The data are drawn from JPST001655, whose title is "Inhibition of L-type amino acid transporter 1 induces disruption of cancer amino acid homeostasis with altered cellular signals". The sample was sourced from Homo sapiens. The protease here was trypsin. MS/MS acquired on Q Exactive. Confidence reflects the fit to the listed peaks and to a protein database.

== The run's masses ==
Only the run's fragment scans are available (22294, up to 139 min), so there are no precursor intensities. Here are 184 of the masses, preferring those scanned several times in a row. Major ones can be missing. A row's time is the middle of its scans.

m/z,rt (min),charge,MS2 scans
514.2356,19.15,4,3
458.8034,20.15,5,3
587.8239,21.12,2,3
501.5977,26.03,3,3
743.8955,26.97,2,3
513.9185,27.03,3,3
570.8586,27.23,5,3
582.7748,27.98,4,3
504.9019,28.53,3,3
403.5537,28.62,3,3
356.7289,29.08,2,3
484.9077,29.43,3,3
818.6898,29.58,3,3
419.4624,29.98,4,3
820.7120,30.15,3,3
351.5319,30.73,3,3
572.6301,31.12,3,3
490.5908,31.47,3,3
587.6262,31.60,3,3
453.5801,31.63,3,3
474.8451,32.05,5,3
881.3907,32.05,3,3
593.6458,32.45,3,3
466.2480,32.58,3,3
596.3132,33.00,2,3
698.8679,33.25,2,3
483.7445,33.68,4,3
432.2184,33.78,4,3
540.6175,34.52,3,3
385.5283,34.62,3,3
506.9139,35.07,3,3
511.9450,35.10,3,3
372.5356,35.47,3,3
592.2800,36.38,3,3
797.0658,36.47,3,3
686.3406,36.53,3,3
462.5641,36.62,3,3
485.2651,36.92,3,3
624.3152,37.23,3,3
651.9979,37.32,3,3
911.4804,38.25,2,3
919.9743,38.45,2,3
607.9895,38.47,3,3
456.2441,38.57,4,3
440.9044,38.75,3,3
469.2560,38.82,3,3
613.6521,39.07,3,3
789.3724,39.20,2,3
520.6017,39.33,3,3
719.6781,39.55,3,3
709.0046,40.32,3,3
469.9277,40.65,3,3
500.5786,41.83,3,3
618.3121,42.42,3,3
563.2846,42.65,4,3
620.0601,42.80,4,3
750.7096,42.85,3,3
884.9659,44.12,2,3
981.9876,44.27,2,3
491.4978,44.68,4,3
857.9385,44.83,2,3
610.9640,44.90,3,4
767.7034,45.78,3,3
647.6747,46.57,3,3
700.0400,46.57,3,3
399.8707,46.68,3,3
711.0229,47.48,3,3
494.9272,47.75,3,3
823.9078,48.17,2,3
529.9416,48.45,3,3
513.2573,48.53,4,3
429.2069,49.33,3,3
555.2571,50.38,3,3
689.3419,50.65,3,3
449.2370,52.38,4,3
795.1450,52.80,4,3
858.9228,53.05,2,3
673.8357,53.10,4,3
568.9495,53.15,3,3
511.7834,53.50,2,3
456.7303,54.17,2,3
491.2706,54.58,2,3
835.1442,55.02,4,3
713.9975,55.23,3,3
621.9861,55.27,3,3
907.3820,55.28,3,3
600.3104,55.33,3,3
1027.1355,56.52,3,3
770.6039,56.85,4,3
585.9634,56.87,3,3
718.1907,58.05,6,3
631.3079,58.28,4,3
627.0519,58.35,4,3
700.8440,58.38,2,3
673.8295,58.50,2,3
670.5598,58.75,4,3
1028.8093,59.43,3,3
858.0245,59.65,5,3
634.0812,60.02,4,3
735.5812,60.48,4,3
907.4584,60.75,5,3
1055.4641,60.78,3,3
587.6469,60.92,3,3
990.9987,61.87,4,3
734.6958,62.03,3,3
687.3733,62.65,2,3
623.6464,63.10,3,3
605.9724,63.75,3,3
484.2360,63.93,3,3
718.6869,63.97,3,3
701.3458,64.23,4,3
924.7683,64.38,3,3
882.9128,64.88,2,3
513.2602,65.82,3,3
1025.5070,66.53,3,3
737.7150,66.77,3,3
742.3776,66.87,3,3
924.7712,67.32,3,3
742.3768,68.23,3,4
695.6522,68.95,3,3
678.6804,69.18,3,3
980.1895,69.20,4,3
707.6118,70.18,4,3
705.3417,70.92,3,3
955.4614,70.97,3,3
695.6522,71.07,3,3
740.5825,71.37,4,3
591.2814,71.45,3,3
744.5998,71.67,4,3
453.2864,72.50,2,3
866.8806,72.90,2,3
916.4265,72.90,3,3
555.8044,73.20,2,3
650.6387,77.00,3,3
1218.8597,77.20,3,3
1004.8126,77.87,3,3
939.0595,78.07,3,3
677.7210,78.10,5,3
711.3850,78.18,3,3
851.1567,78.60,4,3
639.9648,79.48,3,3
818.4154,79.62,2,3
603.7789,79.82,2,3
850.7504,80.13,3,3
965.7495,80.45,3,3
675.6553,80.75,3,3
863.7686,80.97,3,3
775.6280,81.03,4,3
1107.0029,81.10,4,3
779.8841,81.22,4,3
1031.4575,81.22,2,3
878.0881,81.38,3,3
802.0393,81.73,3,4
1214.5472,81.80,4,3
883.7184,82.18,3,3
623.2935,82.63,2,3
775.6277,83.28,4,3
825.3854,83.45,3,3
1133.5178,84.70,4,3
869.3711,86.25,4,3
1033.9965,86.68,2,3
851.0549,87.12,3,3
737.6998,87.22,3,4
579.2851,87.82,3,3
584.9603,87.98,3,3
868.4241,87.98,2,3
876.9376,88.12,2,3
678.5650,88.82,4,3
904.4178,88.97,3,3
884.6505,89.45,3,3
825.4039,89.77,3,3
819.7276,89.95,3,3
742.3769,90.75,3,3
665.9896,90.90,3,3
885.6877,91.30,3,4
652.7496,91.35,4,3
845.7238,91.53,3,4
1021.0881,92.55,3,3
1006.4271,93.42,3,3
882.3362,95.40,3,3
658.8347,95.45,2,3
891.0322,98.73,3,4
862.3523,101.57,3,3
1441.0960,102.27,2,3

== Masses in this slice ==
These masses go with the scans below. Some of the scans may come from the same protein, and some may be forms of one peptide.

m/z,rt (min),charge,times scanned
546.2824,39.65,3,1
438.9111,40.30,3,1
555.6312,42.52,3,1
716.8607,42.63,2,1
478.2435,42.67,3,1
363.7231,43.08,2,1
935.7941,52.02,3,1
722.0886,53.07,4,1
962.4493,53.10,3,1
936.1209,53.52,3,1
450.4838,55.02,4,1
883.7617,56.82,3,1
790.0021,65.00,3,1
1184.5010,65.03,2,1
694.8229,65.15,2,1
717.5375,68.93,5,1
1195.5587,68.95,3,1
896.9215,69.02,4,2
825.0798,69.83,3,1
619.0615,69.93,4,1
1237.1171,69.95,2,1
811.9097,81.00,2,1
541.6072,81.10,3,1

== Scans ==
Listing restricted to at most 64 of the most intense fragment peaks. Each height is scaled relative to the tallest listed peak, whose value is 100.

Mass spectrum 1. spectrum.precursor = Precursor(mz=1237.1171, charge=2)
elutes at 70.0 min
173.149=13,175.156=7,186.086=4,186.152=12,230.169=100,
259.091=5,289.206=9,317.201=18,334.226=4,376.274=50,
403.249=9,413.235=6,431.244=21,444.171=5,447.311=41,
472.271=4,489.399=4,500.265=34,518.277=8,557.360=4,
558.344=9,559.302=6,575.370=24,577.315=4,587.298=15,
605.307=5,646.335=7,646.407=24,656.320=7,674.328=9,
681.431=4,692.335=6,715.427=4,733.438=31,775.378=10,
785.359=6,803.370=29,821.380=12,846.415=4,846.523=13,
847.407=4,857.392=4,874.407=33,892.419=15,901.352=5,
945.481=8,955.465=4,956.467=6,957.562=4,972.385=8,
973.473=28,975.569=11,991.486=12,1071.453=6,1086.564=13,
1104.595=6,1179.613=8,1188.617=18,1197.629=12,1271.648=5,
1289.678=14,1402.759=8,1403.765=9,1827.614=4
Shortlist:
1) [TMT6plex]-SNSSS[Phospho]EAVLGQEELSAQAK[TMT6plex] (prob. 0.90)
2) [TMT6plex]-SNSS[Phospho]SEAVLGQEELSAQAK[TMT6plex] (prob. 0.10)
From: Rab11 family-interacting protein 5 (RAB11FIP5, Q9BXF6)
Peak annotations, taking the likeliest candidate:
int(GQ)	186.086
cleaved tag	230.169
int(EE)	259.091
a1	289.206
b1	317.201
y1	376.274
a2	403.249
b2-H2O	413.235
b2	431.244
int(GQEE)	444.171
y2	447.311
b3-H2O	500.265
b3	518.277
y3-H2O	557.360
y3-NH3	558.344
y3	575.370
a4	577.315
b4-H2O	587.298
b4	605.307
y4	646.407
b5-H3PO4	674.328
y5-H2O	715.427
y5	733.438
b6-H3PO4	803.370
y6	846.523
b7-H3PO4	874.407
b6	901.352
y7-H2O	957.562
b7	972.385
b8-H3PO4	973.473
y7	975.569
b8	1071.453
b9-H3PO4	1086.564
b11-H3PO4	1271.648
y10	1289.678
y11	1402.759
y11 isotope	1403.765

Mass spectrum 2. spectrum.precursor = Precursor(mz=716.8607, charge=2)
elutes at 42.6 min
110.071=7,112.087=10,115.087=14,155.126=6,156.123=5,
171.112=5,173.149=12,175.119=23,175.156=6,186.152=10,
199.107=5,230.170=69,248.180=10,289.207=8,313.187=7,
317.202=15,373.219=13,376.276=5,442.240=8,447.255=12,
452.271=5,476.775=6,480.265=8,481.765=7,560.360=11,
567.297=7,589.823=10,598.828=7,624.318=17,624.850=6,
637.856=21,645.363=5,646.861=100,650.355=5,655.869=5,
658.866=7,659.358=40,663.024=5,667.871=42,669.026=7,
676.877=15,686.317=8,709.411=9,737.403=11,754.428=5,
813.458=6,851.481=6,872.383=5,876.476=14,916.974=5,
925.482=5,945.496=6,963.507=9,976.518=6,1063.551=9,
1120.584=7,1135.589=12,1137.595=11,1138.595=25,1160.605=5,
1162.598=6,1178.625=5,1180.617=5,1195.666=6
Shortlist:
1) [TMT6plex]-SYSGLRS[Phospho]PTR (prob. 0.98)
From: Forkhead box protein M1 (FOXM1, Q08050)
Peak annotations:
Imm-R-NH3	112.087
y1	175.119
cleaved tag	230.170
a1	289.207
b1	317.202
y3	373.219
y4-H3PO4	442.240
b6++	447.255
a2	452.271
b2	480.265
b7-H3PO4++	481.765
b3	567.297
b4	624.318
precursor-H3PO4++	667.871
a5	709.411
b5	737.403
b6-NH3	876.476

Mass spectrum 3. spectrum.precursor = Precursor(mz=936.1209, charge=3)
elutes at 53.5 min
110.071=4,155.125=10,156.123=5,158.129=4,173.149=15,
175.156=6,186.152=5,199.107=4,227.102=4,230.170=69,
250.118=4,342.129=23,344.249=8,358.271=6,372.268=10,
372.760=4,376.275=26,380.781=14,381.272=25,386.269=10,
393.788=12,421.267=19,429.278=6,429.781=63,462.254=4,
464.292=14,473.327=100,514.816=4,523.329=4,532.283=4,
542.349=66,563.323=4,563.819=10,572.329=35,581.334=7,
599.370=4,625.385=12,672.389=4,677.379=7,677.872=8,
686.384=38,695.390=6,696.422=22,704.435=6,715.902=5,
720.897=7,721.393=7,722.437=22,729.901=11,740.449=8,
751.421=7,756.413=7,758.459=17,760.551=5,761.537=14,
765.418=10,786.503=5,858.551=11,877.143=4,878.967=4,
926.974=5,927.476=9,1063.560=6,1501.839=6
Shortlist:
1) [TMT6plex]-RK[TMT6plex]N[Deamidated]S[Phospho]TDLDSAPEDPT[Phospho]SPK[TMT6plex] (prob. 0.35)
From: Protein capicua homolog (CIC, Q96RK0), if the peptide is right
Peak annotations:
int(PE-CO)	199.107
int(PE)	227.102
cleaved tag	230.170
int(PED)	342.129
b2++	372.268
y1	376.275
b1	386.269
b3-NH3++	421.267
b3++	429.781
b4-H3PO4++	464.292
y2	473.327
b5-H3PO4++	514.816
y3-H2O	542.349
b6-H3PO4++	572.329
b8-H3PO4++	686.384
b9-H3PO4++	729.901
y5-H3PO4	740.449
b10-H3PO4++	765.418
b3	858.551

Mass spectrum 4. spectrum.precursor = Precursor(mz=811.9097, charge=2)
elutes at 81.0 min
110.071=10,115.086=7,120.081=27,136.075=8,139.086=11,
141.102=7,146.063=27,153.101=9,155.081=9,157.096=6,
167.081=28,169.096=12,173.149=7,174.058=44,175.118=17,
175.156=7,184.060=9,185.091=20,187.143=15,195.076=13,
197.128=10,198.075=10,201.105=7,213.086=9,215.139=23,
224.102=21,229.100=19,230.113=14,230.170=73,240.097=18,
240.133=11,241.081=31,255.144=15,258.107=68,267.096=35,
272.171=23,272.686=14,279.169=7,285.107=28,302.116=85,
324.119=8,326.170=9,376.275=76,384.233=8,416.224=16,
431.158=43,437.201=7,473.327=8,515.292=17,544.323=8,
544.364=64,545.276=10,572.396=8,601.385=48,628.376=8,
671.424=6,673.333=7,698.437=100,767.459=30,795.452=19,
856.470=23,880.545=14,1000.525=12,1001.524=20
Shortlist:
1) [Acetyl]-MQELTLS[Phospho]PGPAK[TMT6plex] (prob. 0.99)
From: Isoform 2 of N-alpha-acetyltransferase 80 (NAA80, Q93015-2)
Peak annotations:
a1	146.063
b1	174.058
cleaved tag	230.170
b2	302.116
y1	376.275
y6-H3PO4++	384.233
b3	431.158
y3	544.364
y4	601.385
y5	698.437
y6-H3PO4	767.459
y7-H3PO4	880.545

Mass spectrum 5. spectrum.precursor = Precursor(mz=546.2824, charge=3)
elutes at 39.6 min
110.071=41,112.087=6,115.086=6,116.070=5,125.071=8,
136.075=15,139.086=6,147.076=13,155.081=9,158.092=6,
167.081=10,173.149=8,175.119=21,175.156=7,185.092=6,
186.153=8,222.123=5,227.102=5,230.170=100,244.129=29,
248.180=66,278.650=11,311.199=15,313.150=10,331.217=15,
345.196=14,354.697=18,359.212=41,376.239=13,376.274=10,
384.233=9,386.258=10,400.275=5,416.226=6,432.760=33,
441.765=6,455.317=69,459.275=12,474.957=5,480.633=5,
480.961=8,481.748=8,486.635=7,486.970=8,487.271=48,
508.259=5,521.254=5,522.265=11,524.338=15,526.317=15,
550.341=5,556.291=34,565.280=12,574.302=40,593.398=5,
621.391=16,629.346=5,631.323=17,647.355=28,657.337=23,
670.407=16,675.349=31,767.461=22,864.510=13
Shortlist:
1) [TMT6plex]-EQSTPPK[TMT6plex]S[Phospho]PQ (prob. 0.99)
From: La-related protein 4B (LARP4B, Q92615)
Peak annotations:
y1	147.076
y2-NH3	227.102
cleaved tag	230.170
y2	244.129
y3-H3PO4	313.150
a1	331.217
b1	359.212
y5-H3PO4++	384.233
y6-H3PO4++	432.760
a2	459.275
y6++	481.748
b2	487.271
b3-H2O	556.291
b3	574.302
a4	647.355
b4-H2O	657.337
y4-H3PO4	670.407
b4	675.349
y5-H3PO4	767.461
y6-H3PO4	864.510

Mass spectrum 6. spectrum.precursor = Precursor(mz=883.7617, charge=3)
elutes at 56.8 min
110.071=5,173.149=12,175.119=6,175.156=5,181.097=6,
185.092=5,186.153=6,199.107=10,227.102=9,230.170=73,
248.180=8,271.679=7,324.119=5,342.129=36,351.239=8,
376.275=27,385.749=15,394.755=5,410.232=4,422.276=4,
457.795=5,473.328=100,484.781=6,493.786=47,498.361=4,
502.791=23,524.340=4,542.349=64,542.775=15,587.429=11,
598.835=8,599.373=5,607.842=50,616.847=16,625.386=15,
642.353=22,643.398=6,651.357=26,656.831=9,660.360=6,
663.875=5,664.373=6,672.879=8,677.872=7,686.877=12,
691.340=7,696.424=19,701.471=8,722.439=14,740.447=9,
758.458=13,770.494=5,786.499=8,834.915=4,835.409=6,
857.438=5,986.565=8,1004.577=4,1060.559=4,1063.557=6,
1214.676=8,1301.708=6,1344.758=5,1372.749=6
Shortlist:
1) [TMT6plex]-K[TMT6plex]NS[Phospho]TDLDSAPEDPTS[Phospho]PK[TMT6plex] (prob. 0.85)
2) [TMT6plex]-K[TMT6plex]NST[Phospho]DLDSAPEDPTS[Phospho]PK[TMT6plex] (prob. 0.10)
From: Protein capicua homolog (CIC, Q96RK0)
Peak annotations, taking the likeliest candidate:
int(PT-H2O)	181.097
int(PT)	199.107
int(PE)	227.102
cleaved tag	230.170
y3-H3PO4++	271.679
int(PED-H2O)	324.119
int(PED)	342.129
b2++	351.239
y1	376.275
b3-H3PO4++	385.749
y2	473.328
b5-H3PO4++	493.786
y3-H3PO4	542.349
b5++	542.775
b1	587.429
b7-H3PO4++	607.842
y4-H3PO4	643.398
b8-H3PO4++	651.357
b7++	656.831
b9-H3PO4++	686.877
b8-H2O++	691.340
b2	701.471
y5-H3PO4	740.447
b3-H3PO4	770.494
b12-H3PO4++	857.438
b5-H3PO4	986.565
b7-H3PO4	1214.676
b8-H3PO4	1301.708
b9-H3PO4	1372.749

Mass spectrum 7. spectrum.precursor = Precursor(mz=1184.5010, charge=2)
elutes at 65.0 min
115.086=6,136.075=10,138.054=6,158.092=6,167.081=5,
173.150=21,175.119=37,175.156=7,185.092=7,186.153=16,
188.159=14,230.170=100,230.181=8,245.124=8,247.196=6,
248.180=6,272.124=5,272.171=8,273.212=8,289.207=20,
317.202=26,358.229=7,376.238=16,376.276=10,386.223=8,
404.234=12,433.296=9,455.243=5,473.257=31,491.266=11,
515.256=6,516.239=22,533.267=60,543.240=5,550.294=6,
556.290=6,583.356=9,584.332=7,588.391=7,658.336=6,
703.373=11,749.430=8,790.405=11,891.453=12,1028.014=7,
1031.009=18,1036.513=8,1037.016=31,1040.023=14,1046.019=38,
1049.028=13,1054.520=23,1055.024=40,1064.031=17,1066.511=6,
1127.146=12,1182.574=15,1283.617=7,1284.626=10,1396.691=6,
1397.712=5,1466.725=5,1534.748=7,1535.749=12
Shortlist:
1) [TMT6plex]-SSSM[Oxidation]S[Phospho]S[Phospho]LTGAYTSGIPSSSR (prob. 0.65)
2) [TMT6plex]-SSS[Phospho]M[Oxidation]SS[Phospho]LTGAYTSGIPSSSR (prob. 0.15)
3) [TMT6plex]-SSS[Phospho]M[Oxidation]S[Phospho]SLTGAYTSGIPSSSR (prob. 0.15)
From: Nuclear envelope pore membrane protein POM 121C (POM121C, A8CG34)
Peak annotations, taking the likeliest candidate:
Imm-Y	136.075
y1-NH3	158.092
int(PS-H2O)	167.081
y1	175.119
int(PS)	185.092
cleaved tag	230.170
y2-NH3	245.124
int(PSS)	272.124
a1	289.207
b1	317.202
a2	376.238
b2-H2O	386.223
b2	404.234
b3-H2O	473.257
b3	491.266
y5-H2O	515.256
y5-NH3	516.239
y5	533.267
y7	703.373
y8	790.405
y9	891.453
y10-H2O	1036.513
y10	1054.520
y12	1182.574
y13	1283.617
y13 isotope	1284.626

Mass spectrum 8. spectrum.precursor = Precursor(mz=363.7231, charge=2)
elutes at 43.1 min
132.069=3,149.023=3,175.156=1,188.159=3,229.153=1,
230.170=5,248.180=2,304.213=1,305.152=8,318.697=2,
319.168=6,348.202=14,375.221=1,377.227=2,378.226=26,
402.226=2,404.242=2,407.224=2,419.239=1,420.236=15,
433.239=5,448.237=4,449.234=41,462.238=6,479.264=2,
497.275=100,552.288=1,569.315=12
Shortlist: no confident match

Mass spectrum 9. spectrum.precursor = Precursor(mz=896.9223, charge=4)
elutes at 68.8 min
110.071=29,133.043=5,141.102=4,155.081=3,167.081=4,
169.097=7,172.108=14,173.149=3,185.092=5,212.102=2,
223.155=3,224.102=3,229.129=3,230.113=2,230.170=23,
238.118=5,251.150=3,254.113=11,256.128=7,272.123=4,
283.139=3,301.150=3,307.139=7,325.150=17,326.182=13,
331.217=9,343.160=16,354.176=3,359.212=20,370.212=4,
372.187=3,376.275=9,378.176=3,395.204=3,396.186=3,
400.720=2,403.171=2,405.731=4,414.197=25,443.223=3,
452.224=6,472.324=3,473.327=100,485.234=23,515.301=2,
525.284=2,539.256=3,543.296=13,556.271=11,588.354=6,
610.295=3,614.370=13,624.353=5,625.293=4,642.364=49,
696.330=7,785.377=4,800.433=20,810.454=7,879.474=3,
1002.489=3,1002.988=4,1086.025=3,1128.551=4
Shortlist:
1) [TMT6plex]-EPSVPASC[Carbamidomethyl]AVS[Phospho]ATYERSPS[Phospho]PAHLPDDPK[TMT6plex] via the M+1 peak (prob. 0.20)
2) [TMT6plex]-EPSVPASC[Carbamidomethyl]AVSATYERS[Phospho]PS[Phospho]PAHLPDDPK[TMT6plex] via the M+1 peak (prob. 0.15)
3) [TMT6plex]-EPSVPASC[Carbamidomethyl]AVS[Phospho]ATYERS[Phospho]PSPAHLPDDPK[TMT6plex] via the M+1 peak (prob. 0.15)
4) [TMT6plex]-EPSVPASC[Carbamidomethyl]AVSAT[Phospho]YERSPS[Phospho]PAHLPDDPK[TMT6plex] via the M+1 peak (prob. 0.10)
From: La-related protein 4B (LARP4B, Q92615), if the peptide is right
Peak annotations, taking the likeliest candidate:
Imm-H	110.071
Imm-C(cam)	133.043
int(PA-CO)	141.102
int(PS-H2O)	167.081
int(PA)	169.097
int(PS)	185.092
int(HL-CO)	223.155
cleaved tag	230.170
int(PAS-H2O)	238.118
int(HL)	251.150
int(PAS)	256.128
a1	331.217
b1	359.212
y1	376.275
y5++	400.720
y2	473.327
a3	515.301
b3-H2O	525.284
b3	543.296
y3	588.354
a4	614.370
b4-H2O	624.353
b4	642.364
y12++	785.377
y5	800.433
b6	810.454
b7-H2O	879.474
b17-H3PO4++	1002.489
b17-H3PO4++ isotope	1002.988
b9	1128.551

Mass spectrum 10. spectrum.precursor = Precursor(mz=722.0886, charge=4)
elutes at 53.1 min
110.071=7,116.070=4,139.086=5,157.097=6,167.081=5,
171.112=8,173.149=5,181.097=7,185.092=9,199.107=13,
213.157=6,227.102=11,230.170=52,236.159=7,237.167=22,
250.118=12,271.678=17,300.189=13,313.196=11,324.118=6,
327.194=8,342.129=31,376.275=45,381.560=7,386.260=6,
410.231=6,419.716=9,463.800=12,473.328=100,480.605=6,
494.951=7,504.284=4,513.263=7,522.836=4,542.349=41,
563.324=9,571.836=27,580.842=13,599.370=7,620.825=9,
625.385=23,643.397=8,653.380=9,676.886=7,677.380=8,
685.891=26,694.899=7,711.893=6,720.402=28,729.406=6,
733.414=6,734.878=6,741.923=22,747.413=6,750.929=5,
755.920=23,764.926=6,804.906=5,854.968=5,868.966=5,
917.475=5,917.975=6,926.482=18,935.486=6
Shortlist:
1) [TMT6plex]-RK[TMT6plex]NS[Phospho]TDLDSAPEDPT[Phospho]S[Phospho]PK[TMT6plex] (prob. 0.55)
2) [TMT6plex]-RK[TMT6plex]NS[Phospho]TDLDS[Phospho]APEDPTS[Phospho]PK[TMT6plex] (prob. 0.40)
From: Protein capicua homolog (CIC, Q96RK0)
Peak annotations, taking the likeliest candidate:
int(PE-CO)	199.107
int(PE)	227.102
cleaved tag	230.170
y2++	237.167
y3-H3PO4++	271.678
int(PED-H2O)	324.118
int(PED)	342.129
y1	376.275
b4-H3PO4++	463.800
y2	473.328
y3-H3PO4	542.349
b6-H3PO4++	571.836
b6++	620.825
b8-H3PO4++	685.891
b9-H3PO4++	729.406
b8++	734.878
b10-H3PO4++	764.926
b10-H2O++	804.906
b13-H3PO4++	935.486

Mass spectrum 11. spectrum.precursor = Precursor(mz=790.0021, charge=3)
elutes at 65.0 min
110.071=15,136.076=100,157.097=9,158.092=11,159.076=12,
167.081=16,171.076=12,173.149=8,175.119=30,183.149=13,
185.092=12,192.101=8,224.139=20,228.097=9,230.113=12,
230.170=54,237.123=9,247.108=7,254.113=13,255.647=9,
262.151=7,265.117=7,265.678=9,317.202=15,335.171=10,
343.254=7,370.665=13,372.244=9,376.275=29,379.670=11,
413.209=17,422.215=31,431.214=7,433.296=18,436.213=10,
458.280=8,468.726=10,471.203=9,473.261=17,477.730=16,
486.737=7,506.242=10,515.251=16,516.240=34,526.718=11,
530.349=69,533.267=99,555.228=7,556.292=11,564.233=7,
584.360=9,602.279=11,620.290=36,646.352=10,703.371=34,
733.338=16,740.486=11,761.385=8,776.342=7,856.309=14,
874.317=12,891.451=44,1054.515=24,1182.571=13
Shortlist:
1) [TMT6plex]-SSS[Phospho]M[Oxidation]SS[Phospho]LTGAYTSGIPSSSR (prob. 0.25)
2) [TMT6plex]-SSS[Phospho]M[Oxidation]S[Phospho]SLTGAYTSGIPSSSR (prob. 0.20)
3) [TMT6plex]-SSSM[Oxidation]S[Phospho]S[Phospho]LTGAYTSGIPSSSR (prob. 0.15)
4) [TMT6plex]-SS[Phospho]SM[Oxidation]SS[Phospho]LTGAYTSGIPSSSR (prob. 0.15)
From: Nuclear envelope pore membrane protein POM 121C (POM121C, A8CG34), if the peptide is right
Peak annotations, taking the likeliest candidate:
Imm-Y	136.076
int(PS-CO)	157.097
y1-NH3	158.092
int(TG)	159.076
int(PS-H2O)	167.081
y1	175.119
int(PS)	185.092
int(TGA)	230.113
cleaved tag	230.170
int(YT-CO)	237.123
int(YT-H2O)	247.108
y2	262.151
int(YT)	265.117
b1	317.202
y4	436.213
y5-H2O	515.251
y5-NH3	516.240
y5	533.267
b4-H3PO4	620.290
y6	646.352
y7	703.371
b6-H3PO4	874.317
y9	891.451
y10	1054.515
y12	1182.571

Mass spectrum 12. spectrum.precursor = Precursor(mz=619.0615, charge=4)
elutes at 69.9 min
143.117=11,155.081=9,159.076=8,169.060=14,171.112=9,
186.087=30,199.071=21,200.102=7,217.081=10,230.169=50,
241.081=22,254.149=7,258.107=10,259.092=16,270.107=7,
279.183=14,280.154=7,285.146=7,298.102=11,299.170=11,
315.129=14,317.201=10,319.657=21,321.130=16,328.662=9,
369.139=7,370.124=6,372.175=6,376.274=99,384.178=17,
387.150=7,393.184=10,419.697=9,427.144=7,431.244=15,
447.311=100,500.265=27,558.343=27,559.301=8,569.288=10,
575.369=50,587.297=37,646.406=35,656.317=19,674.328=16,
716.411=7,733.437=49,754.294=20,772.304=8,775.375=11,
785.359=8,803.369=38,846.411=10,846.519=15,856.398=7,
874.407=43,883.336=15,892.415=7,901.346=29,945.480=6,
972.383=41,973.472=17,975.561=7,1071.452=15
The same neutral mass as scan 1, at another charge and at about the same time. A modification may sit on another residue here, which would move the fragments between the two sites. Shared peaks include scan 1's b8, y1, y2, y3, y4, y5, y6 and y7.
Shortlist:
1) [TMT6plex]-SNS[Phospho]SSEAVLGQEELSAQAK[TMT6plex] (prob. 0.95)
From: Rab11 family-interacting protein 5 (RAB11FIP5, Q9BXF6)
Peak annotations:
int(AV-CO)	143.117
int(SA)	159.076
int(AV)	171.112
int(GQ)	186.087
int(SE-H2O)	199.071
int(AQ)	200.102
int(SE)	217.081
cleaved tag	230.169
int(EE-H2O)	241.081
int(QE)	258.107
int(EE)	259.092
int(LGQ)	299.170
int(GQE)	315.129
b1	317.201
int(QEE-H2O)	369.139
int(EEL)	372.175
y1	376.274
int(QEE)	387.150
b2	431.244
y2	447.311
b3-H3PO4	500.265
y3-NH3	558.343
y3	575.369
b4-H3PO4	587.297
y4	646.406
b5-H3PO4	674.328
y5-NH3	716.411
y5	733.437
b5-H2O	754.294
b5	772.304
b6-H3PO4	803.369
y6	846.519
b7-H3PO4	874.407
b6-H2O	883.336
b6	901.346
b7	972.383
b8-H3PO4	973.472
y7	975.561
b8	1071.452

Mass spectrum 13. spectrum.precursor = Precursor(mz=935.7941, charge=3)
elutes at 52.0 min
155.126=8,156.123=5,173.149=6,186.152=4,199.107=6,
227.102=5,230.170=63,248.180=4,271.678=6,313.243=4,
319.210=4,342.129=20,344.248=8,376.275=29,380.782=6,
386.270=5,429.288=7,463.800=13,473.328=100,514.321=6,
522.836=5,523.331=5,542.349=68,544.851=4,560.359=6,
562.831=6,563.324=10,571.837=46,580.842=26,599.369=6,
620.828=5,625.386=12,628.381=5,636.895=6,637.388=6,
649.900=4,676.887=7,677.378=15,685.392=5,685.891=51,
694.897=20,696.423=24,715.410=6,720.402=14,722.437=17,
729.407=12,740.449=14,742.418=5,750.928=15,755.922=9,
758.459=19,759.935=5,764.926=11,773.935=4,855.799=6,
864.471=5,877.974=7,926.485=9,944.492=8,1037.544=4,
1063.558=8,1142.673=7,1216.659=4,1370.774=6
Compared with scan 6, this peptide measures about 156.10 Da heavier. The peaks in common include scan 6's y1 and y2. Moved by the same mass, divided by the ion's charge: scan 6's b2++ to 429.288 (b3++ here), b5++ to 620.828 (b6++ here).
Shortlist:
1) [TMT6plex]-RK[TMT6plex]NS[Phospho]TDLDSAPEDPTS[Phospho]PK[TMT6plex] (prob. 0.70)
2) [TMT6plex]-RK[TMT6plex]NS[Phospho]TDLDSAPEDPT[Phospho]SPK[TMT6plex] (prob. 0.20)
From: Protein capicua homolog (CIC, Q96RK0)
Peak annotations, taking the likeliest candidate:
int(PT)	199.107
int(PE)	227.102
cleaved tag	230.170
y3-H3PO4++	271.678
int(PED)	342.129
y1	376.275
b1	386.270
b3++	429.288
b4-H3PO4++	463.800
y2	473.328
b5-H3PO4++	514.321
y3-H3PO4	542.349
b6-H3PO4++	571.837
b6++	620.828
b7-H3PO4++	628.381
b8-H3PO4++	685.891
b9-H3PO4++	729.407
y5-H3PO4	740.449
b10-H3PO4++	764.926
b12-H3PO4++	877.974
b6-H3PO4	1142.673
b8-H3PO4	1370.774

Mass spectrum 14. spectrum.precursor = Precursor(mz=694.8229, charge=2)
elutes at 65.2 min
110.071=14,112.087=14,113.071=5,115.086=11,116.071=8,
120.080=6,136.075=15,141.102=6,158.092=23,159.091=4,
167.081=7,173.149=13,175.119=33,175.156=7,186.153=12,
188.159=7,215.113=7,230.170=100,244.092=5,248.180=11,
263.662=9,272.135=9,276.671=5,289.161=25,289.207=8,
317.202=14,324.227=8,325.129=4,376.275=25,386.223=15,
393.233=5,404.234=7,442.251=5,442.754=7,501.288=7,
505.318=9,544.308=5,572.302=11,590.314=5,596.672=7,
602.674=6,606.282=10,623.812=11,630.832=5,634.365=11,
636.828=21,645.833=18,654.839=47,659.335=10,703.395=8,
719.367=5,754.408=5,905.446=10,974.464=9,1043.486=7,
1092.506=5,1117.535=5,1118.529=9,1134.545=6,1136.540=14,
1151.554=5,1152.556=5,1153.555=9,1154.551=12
Shortlist:
1) [TMT6plex]-SS[Phospho]WLSTEGGR (prob. 0.60)
2) [TMT6plex]-SSWLS[Phospho]TEGGR (prob. 0.25)
3) [TMT6plex]-SSWLST[Phospho]EGGR (prob. 0.15)
From: Rab11 family-interacting protein 5 (RAB11FIP5, Q9BXF6)
Peak annotations, taking the likeliest candidate:
Imm-R-NH3	112.087
y1-NH3	158.092
Imm-W	159.091
y1	175.119
y2-NH3	215.113
cleaved tag	230.170
int(EGG)	244.092
y3-NH3	272.135
y3	289.161
a1	289.207
b1	317.202
b2-H3PO4	386.223
b3-H3PO4	572.302
y6	606.282
precursor-H3PO4++	645.833
y7	719.367
y8	905.446
y9-H3PO4	974.464

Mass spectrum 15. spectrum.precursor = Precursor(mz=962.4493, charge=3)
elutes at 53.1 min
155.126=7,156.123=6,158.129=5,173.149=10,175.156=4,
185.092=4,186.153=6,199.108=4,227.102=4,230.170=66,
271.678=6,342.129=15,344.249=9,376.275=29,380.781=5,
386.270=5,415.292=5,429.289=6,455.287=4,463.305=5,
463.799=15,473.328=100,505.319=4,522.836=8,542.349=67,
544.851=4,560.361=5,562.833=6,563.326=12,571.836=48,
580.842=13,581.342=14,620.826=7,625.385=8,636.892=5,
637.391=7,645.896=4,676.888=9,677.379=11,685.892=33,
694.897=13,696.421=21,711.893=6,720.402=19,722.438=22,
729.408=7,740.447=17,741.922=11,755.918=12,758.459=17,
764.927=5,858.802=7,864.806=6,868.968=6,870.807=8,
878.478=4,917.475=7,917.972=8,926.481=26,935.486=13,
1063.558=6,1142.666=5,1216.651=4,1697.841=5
Shortlist:
1) [TMT6plex]-RK[TMT6plex]NS[Phospho]TDLDSAPEDPT[Phospho]S[Phospho]PK[TMT6plex] (prob. 0.90)
From: Protein capicua homolog (CIC, Q96RK0)
Peak annotations:
int(PE-CO)	199.108
int(PE)	227.102
cleaved tag	230.170
y3-H3PO4++	271.678
int(PED)	342.129
y1	376.275
b1	386.270
b3++	429.289
b4-H3PO4++	463.799
y2	473.328
y3-H3PO4	542.349
b6-H3PO4++	571.836
b6++	620.826
b8-H3PO4++	685.892
b9-H3PO4++	729.408
b10-H3PO4++	764.927
b13-H3PO4++	935.486
b6-H3PO4	1142.666

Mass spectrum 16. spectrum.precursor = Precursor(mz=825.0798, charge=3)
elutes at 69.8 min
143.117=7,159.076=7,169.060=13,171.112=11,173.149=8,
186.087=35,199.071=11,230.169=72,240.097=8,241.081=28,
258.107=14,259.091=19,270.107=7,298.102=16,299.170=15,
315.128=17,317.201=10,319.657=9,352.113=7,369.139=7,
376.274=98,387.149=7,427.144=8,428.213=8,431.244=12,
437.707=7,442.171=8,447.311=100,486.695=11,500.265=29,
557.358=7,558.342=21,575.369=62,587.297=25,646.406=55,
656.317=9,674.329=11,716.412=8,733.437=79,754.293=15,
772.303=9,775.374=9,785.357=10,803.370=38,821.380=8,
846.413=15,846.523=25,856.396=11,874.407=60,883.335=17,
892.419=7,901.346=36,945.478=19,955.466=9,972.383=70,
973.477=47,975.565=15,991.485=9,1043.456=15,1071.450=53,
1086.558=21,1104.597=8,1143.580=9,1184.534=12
The same neutral mass as scan 12, in a different charge state and at about the same time. The peaks in common include scan 12's b8, y1, y2, y3, y4, y5, y6 and y7.
Shortlist:
1) [TMT6plex]-SNS[Phospho]SSEAVLGQEELSAQAK[TMT6plex] (prob. 0.90)
2) [TMT6plex]-SNSS[Phospho]SEAVLGQEELSAQAK[TMT6plex] (prob. 0.05)
From: Rab11 family-interacting protein 5 (RAB11FIP5, Q9BXF6)
Peak annotations, taking the likeliest candidate:
int(AV-CO)	143.117
int(SA)	159.076
int(AV)	171.112
int(GQ)	186.087
cleaved tag	230.169
int(QE-H2O)	240.097
int(EE-H2O)	241.081
int(QE)	258.107
int(EE)	259.091
int(LGQ)	299.170
int(GQE)	315.128
b1	317.201
int(QEE-H2O)	369.139
y1	376.274
int(QEE)	387.149
int(LGQE)	428.213
b2	431.244
y2	447.311
b3-H3PO4	500.265
y3-H2O	557.358
y3-NH3	558.342
y3	575.369
b4-H3PO4	587.297
y4	646.406
b5-H3PO4	674.329
y5-NH3	716.412
y5	733.437
b5-H2O	754.293
b5	772.303
b6-H3PO4	803.370
y6	846.523
b7-H3PO4	874.407
b6-H2O	883.335
b6	901.346
b7	972.383
b8-H3PO4	973.477
y7	975.565
a8	1043.456
b8	1071.450
b9-H3PO4	1086.558
y8	1104.597
b10-H3PO4	1143.580
b9	1184.534

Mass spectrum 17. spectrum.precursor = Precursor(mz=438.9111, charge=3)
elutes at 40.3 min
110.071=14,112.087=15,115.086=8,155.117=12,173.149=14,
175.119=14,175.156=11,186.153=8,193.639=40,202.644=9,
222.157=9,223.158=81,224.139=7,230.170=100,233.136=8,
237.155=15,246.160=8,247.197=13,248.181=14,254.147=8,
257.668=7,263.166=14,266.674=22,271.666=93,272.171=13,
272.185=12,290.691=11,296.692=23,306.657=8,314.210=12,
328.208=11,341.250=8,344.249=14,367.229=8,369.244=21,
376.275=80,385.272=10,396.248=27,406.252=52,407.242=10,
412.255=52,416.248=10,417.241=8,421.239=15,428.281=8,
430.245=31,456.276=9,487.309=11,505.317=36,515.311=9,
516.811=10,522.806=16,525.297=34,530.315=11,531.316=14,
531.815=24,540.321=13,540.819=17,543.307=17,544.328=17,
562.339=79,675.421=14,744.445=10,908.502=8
Shortlist:
1) [TMT6plex]-RSS[Phospho]LGEK[TMT6plex] (prob. 0.98)
From: Rab11 family-interacting protein 5 (RAB11FIP5, Q9BXF6)
Peak annotations:
Imm-R-NH3	112.087
b1++	193.639
cleaved tag	230.170
b2++	237.155
b3-H3PO4++	271.666
b4-H3PO4++	328.208
y1	376.275
precursor-H3PO4+++	406.252
b6-H3PO4++	421.239
b2-NH3	456.276
y2-H2O	487.309
y2	505.317
y3-H2O	544.328
y3	562.339
y4	675.421
y5-H3PO4	744.445

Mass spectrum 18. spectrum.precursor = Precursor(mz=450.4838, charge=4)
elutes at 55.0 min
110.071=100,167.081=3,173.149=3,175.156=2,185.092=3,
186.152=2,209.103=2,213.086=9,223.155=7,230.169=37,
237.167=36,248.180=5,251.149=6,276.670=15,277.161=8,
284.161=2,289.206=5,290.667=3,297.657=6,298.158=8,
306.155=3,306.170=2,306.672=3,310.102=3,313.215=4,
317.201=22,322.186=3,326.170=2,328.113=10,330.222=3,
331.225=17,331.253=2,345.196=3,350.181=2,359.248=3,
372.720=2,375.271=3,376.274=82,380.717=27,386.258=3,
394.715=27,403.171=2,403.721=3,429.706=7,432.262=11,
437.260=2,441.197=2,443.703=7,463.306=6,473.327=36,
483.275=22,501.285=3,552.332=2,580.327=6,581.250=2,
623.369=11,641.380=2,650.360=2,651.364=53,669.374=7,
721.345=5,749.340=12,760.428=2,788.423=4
Shortlist:
1) [TMT6plex]-SPS[Phospho]PAHLPDDPK[TMT6plex] (prob. 0.98)
From: La-related protein 4B (LARP4B, Q92615)
Peak annotations:
Imm-H	110.071
int(PD-CO)	185.092
int(AH)	209.103
int(PD)	213.086
int(HL-CO)	223.155
cleaved tag	230.169
y2++	237.167
int(HL)	251.149
a1	289.206
int(PAH)	306.155
b1	317.201
int(AHL)	322.186
int(LPD)	326.170
int(PDD)	328.113
y1-NH3	359.248
y1	376.274
a2	386.258
b6-H3PO4++	394.715
int(LPDD)	441.197
b6++	443.703
y2	473.327
b3-H3PO4	483.275
b4-H3PO4	580.327
b3	581.250
b5-H3PO4	651.364
a5	721.345
b5	749.340
b6-H3PO4	788.423

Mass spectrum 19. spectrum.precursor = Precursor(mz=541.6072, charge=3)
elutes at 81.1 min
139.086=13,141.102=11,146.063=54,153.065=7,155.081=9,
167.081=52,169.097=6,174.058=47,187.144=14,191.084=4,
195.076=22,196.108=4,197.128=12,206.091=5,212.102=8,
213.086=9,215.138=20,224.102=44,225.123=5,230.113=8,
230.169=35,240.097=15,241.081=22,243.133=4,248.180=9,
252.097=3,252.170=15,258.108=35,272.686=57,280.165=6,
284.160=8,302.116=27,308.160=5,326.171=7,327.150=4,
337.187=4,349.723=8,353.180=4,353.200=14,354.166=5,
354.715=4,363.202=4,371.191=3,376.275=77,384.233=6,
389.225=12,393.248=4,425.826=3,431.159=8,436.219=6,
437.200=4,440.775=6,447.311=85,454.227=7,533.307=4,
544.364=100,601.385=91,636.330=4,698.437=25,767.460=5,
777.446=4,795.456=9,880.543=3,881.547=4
The same neutral mass as scan 4, in a different charge state and at about the same time. Shared peaks include scan 4's b1, b2, b3, y1, y3, y4 and y5.
Shortlist:
1) [Acetyl]-MQELTLS[Phospho]PGPAK[TMT6plex] (prob. 0.98)
From: Isoform 2 of N-alpha-acetyltransferase 80 (NAA80, Q93015-2)
Peak annotations:
int(PA-CO)	141.102
a1	146.063
int(PG)	155.081
int(PA)	169.097
b1	174.058
int(LT-CO)	187.144
int(LT-H2O)	197.128
int(LT)	215.138
int(EL-H2O)	225.123
int(QE-CO)	230.113
cleaved tag	230.169
int(QE-H2O)	240.097
int(EL)	243.133
int(QE)	258.108
y3++	272.686
b2	302.116
y5++	349.723
int(QEL-H2O)	353.180
int(QEL)	371.191
y1	376.275
y6-H3PO4++	384.233
b3	431.159
y7-H3PO4++	440.775
y2	447.311
y3	544.364
y4	601.385
y5	698.437
y6-H3PO4	767.460
y7-H3PO4	880.543
y7-H3PO4 isotope	881.547

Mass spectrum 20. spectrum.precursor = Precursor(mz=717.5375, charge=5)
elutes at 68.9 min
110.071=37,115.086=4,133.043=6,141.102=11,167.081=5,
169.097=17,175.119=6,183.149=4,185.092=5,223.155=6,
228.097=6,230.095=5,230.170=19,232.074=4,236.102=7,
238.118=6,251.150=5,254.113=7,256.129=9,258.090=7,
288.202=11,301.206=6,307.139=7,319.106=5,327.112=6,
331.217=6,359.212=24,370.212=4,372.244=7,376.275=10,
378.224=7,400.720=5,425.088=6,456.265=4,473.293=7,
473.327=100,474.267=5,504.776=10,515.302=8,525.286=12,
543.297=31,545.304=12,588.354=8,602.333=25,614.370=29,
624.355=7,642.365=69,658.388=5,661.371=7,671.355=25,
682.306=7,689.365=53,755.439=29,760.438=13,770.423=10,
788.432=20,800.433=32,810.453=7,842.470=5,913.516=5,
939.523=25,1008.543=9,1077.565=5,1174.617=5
Shortlist:
1) [TMT6plex]-EPSVPAS[Phospho]C[Carbamidomethyl]AVSATYERS[Phospho]PSPAHLPDDPK[TMT6plex] (prob. 0.20)
2) [TMT6plex]-EPSVPASC[Carbamidomethyl]AVSATYERS[Phospho]PS[Phospho]PAHLPDDPK[TMT6plex] (prob. 0.15)
3) [TMT6plex]-EPSVPAS[Phospho]C[Carbamidomethyl]AVSATYERSPS[Phospho]PAHLPDDPK[TMT6plex] (prob. 0.10)
4) [TMT6plex]-EPSVPASC[Carbamidomethyl]AVS[Phospho]ATYERS[Phospho]PSPAHLPDDPK[TMT6plex] (prob. 0.10)
From: La-related protein 4B (LARP4B, Q92615), if the peptide is right
Peak annotations, taking the likeliest candidate:
Imm-H	110.071
Imm-C(cam)	133.043
int(PA-CO)	141.102
int(PS-H2O)	167.081
int(PA)	169.097
int(PS)	185.092
int(HL-CO)	223.155
cleaved tag	230.170
int(C[Carbamidomethyl]A)	232.074
int(SPA-H2O)	238.118
int(HL)	251.150
int(SPA)	256.129
a1	331.217
b1	359.212
y1	376.275
y5++	400.720
b2	456.265
y2	473.327
a3	515.302
b3-H2O	525.286
b3	543.297
y3	588.354
a4	614.370
b4-H2O	624.355
b4	642.365
y5	800.433
b6	810.453
y6	913.516

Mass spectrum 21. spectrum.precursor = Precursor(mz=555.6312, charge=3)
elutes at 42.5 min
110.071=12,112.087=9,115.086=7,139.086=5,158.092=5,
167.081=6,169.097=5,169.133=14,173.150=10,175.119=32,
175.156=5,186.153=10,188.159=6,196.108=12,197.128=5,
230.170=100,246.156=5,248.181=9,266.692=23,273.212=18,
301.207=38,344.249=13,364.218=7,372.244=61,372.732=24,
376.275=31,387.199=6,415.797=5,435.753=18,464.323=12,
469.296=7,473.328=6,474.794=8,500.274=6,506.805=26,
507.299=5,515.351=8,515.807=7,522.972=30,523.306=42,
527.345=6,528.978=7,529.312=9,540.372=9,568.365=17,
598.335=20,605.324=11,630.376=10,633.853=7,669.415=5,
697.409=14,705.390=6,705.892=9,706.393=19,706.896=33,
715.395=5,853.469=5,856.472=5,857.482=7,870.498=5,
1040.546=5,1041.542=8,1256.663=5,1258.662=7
Shortlist:
1) [TMT6plex]-AAPVEGS[Phospho]PDRK[TMT6plex] (prob. 0.99)
From: Rab11 family-interacting protein 5 (RAB11FIP5, Q9BXF6)
Peak annotations:
Imm-R-NH3	112.087
int(AP)	169.097
int(PV-CO)	169.133
int(PV)	197.128
cleaved tag	230.170
y2++	266.692
a1	273.212
b1	301.207
a2	344.249
y4-NH3++	364.218
b2	372.244
y4++	372.732
y1	376.275
y6-H3PO4++	435.753
b3	469.296
y7-H3PO4++	500.274
y2-NH3	515.351
precursor-H3PO4+++	522.972
precursor-H3PO4+++ isotope	523.306
a4	540.372
b4	568.365
y9-H3PO4++	598.335
y3-NH3	630.376
y10-H3PO4++	633.853
a5	669.415
b5	697.409
y6-H3PO4	870.498

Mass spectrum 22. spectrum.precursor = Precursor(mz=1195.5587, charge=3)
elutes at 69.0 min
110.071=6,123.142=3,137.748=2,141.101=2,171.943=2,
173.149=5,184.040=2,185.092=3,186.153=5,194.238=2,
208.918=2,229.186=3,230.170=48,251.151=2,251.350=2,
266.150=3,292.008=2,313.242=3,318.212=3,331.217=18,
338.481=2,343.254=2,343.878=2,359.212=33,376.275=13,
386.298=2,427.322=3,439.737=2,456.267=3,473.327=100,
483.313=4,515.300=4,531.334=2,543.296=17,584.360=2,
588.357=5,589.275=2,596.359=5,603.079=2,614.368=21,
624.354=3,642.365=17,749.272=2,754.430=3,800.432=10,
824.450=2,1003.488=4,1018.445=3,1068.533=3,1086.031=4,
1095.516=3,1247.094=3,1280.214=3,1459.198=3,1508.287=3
Shortlist:
1) [TMT6plex]-EPSVPAS[Phospho]C[Carbamidomethyl]AVSATYERS[Phospho]PSPAHLPDDPK[TMT6plex] via the M+1 peak (prob. 0.25)
2) [TMT6plex]-EPSVPAS[Phospho]C[Carbamidomethyl]AVSATYERSPS[Phospho]PAHLPDDPK[TMT6plex] via the M+1 peak (prob. 0.25)
3) [TMT6plex]-EPSVPASC[Carbamidomethyl]AVS[Phospho]ATYERS[Phospho]PSPAHLPDDPK[TMT6plex] via the M+1 peak (prob. 0.10)
4) [TMT6plex]-EPSVPASC[Carbamidomethyl]AVS[Phospho]ATYERSPS[Phospho]PAHLPDDPK[TMT6plex] via the M+1 peak (prob. 0.10)
From: La-related protein 4B (LARP4B, Q92615), if the peptide is right
Peak annotations, taking the likeliest candidate:
Imm-H	110.071
int(PS)	185.092
cleaved tag	230.170
int(HL)	251.151
a1	331.217
b1	359.212
y1	376.275
b2	456.267
y2	473.327
a3	515.300
b3	543.296
y3	588.357
a4	614.368
b4-H2O	624.354
b4	642.365
y5	800.432
y17++	1095.516

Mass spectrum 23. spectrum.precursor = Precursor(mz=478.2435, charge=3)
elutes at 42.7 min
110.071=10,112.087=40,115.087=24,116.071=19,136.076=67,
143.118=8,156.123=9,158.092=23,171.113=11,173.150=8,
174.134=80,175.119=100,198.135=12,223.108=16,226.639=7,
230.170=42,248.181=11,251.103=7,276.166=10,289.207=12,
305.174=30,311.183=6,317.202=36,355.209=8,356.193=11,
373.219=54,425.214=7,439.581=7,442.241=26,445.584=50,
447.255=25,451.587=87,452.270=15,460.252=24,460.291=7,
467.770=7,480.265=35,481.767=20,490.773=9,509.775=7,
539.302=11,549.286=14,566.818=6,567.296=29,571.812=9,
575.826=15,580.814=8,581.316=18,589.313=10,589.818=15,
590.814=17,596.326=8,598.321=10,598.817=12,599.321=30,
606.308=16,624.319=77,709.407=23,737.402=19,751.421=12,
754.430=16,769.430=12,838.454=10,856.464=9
Same neutral mass as scan 2, at another charge and at about the same time. Shared peaks include scan 2's b1, b2, b3, b4, b5, b6++, y1 and y3.
Shortlist:
1) [TMT6plex]-SYSGLRS[Phospho]PTR (prob. 0.99)
From: Forkhead box protein M1 (FOXM1, Q08050)
Peak annotations:
Imm-R-NH3	112.087
Imm-Y	136.076
int(GL-CO)	143.118
y1-NH3	158.092
int(GL)	171.113
y1	175.119
int(YS-CO)	223.108
cleaved tag	230.170
int(YS)	251.103
y2	276.166
a1	289.207
b1	317.202
y3-H2O	355.209
y3-NH3	356.193
y3	373.219
y4-H3PO4	442.241
precursor-H3PO4+++	445.584
b6++	447.255
a2	452.270
b2	480.265
b7-H3PO4++	481.767
y9-H3PO4++	509.775
a3	539.302
b3-H2O	549.286
b3	567.296
b9-H3PO4++	580.814
a4	596.326
b4-H2O	606.308
b4	624.319
a5	709.407
b5	737.402

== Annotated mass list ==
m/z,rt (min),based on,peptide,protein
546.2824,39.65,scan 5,[TMT6plex]-EQSTPPK[TMT6plex]S[Phospho]PQ,LARP4B
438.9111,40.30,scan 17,[TMT6plex]-RSS[Phospho]LGEK[TMT6plex],RAB11FIP5
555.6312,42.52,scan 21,[TMT6plex]-AAPVEGS[Phospho]PDRK[TMT6plex],RAB11FIP5
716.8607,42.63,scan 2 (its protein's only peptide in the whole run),[TMT6plex]-SYSGLRS[Phospho]PTR,FOXM1 (rests on one peptide)
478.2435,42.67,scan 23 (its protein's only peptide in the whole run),[TMT6plex]-SYSGLRS[Phospho]PTR,FOXM1 (rests on one peptide)
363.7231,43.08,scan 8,unassigned,-
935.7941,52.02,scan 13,[TMT6plex]-RK[TMT6plex]NS[Phospho]TDLDSAPEDPTS[Phospho]PK[TMT6plex] (site uncertain),CIC
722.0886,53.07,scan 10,[TMT6plex]-RK[TMT6plex]NS[Phospho]TDLDSAPEDPT[Phospho]S[Phospho]PK[TMT6plex] (site uncertain),CIC
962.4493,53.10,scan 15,[TMT6plex]-RK[TMT6plex]NS[Phospho]TDLDSAPEDPT[Phospho]S[Phospho]PK[TMT6plex],CIC
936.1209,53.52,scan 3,[TMT6plex]-RK[TMT6plex]N[Deamidated]S[Phospho]TDLDSAPEDPT[Phospho]SPK[TMT6plex] (only a guess),"CIC, if the peptide is right"
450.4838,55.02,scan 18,[TMT6plex]-SPS[Phospho]PAHLPDDPK[TMT6plex],LARP4B
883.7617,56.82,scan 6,[TMT6plex]-K[TMT6plex]NS[Phospho]TDLDSAPEDPTS[Phospho]PK[TMT6plex] (site uncertain),CIC
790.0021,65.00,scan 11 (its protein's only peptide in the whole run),[TMT6plex]-SSS[Phospho]M[Oxidation]SS[Phospho]LTGAYTSGIPSSSR (only a guess),"POM121C, if the peptide is right (rests on one peptide)"
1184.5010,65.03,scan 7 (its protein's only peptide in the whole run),[TMT6plex]-SSSM[Oxidation]S[Phospho]S[Phospho]LTGAYTSGIPSSSR (site uncertain),POM121C (rests on one peptide)
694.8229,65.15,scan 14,[TMT6plex]-SS[Phospho]WLSTEGGR (site uncertain),RAB11FIP5
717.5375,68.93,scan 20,[TMT6plex]-EPSVPAS[Phospho]C[Carbamidomethyl]AVSATYERS[Phospho]PSPAHLPDDPK[TMT6plex] (only a guess),"LARP4B, if the peptide is right"
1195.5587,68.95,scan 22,[TMT6plex]-EPSVPAS[Phospho]C[Carbamidomethyl]AVSATYERS[Phospho]PSPAHLPDDPK[TMT6plex] via the M+1 peak (only a guess),"LARP4B, if the peptide is right"
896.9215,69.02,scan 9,[TMT6plex]-EPSVPASC[Carbamidomethyl]AVS[Phospho]ATYERSPS[Phospho]PAHLPDDPK[TMT6plex] via the M+1 peak (only a guess),"LARP4B, if the peptide is right"
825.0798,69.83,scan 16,[TMT6plex]-SNS[Phospho]SSEAVLGQEELSAQAK[TMT6plex] (site uncertain),RAB11FIP5
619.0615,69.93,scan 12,[TMT6plex]-SNS[Phospho]SSEAVLGQEELSAQAK[TMT6plex],RAB11FIP5
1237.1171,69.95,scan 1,[TMT6plex]-SNSSS[Phospho]EAVLGQEELSAQAK[TMT6plex] (site uncertain),RAB11FIP5
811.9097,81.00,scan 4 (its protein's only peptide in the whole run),[Acetyl]-MQELTLS[Phospho]PGPAK[TMT6plex],NAA80 (rests on one peptide)
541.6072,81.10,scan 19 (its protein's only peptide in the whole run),[Acetyl]-MQELTLS[Phospho]PGPAK[TMT6plex],NAA80 (rests on one peptide)

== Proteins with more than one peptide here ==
- Scans 1, 12, 14, 16, 17 and 21: 4 peptides of Rab11 family-interacting protein 5 (RAB11FIP5, Q9BXF6). These scans cover residues 282-291, 393-411, 480-486 and 532-542 of its 653 residues.
- Scans 5 and 18: 2 peptides of La-related protein 4B (LARP4B, Q92615). These scans cover residues 599-610 and 729-738 of its 738 residues. Scans 9, 20 and 22 may belong here too.
- Scans 6, 10, 13 and 15: 2 peptides of Protein capicua homolog (CIC, Q96RK0). These scans cover residues 2303-2320 of its 2517 residues. Scan 3 may belong here too.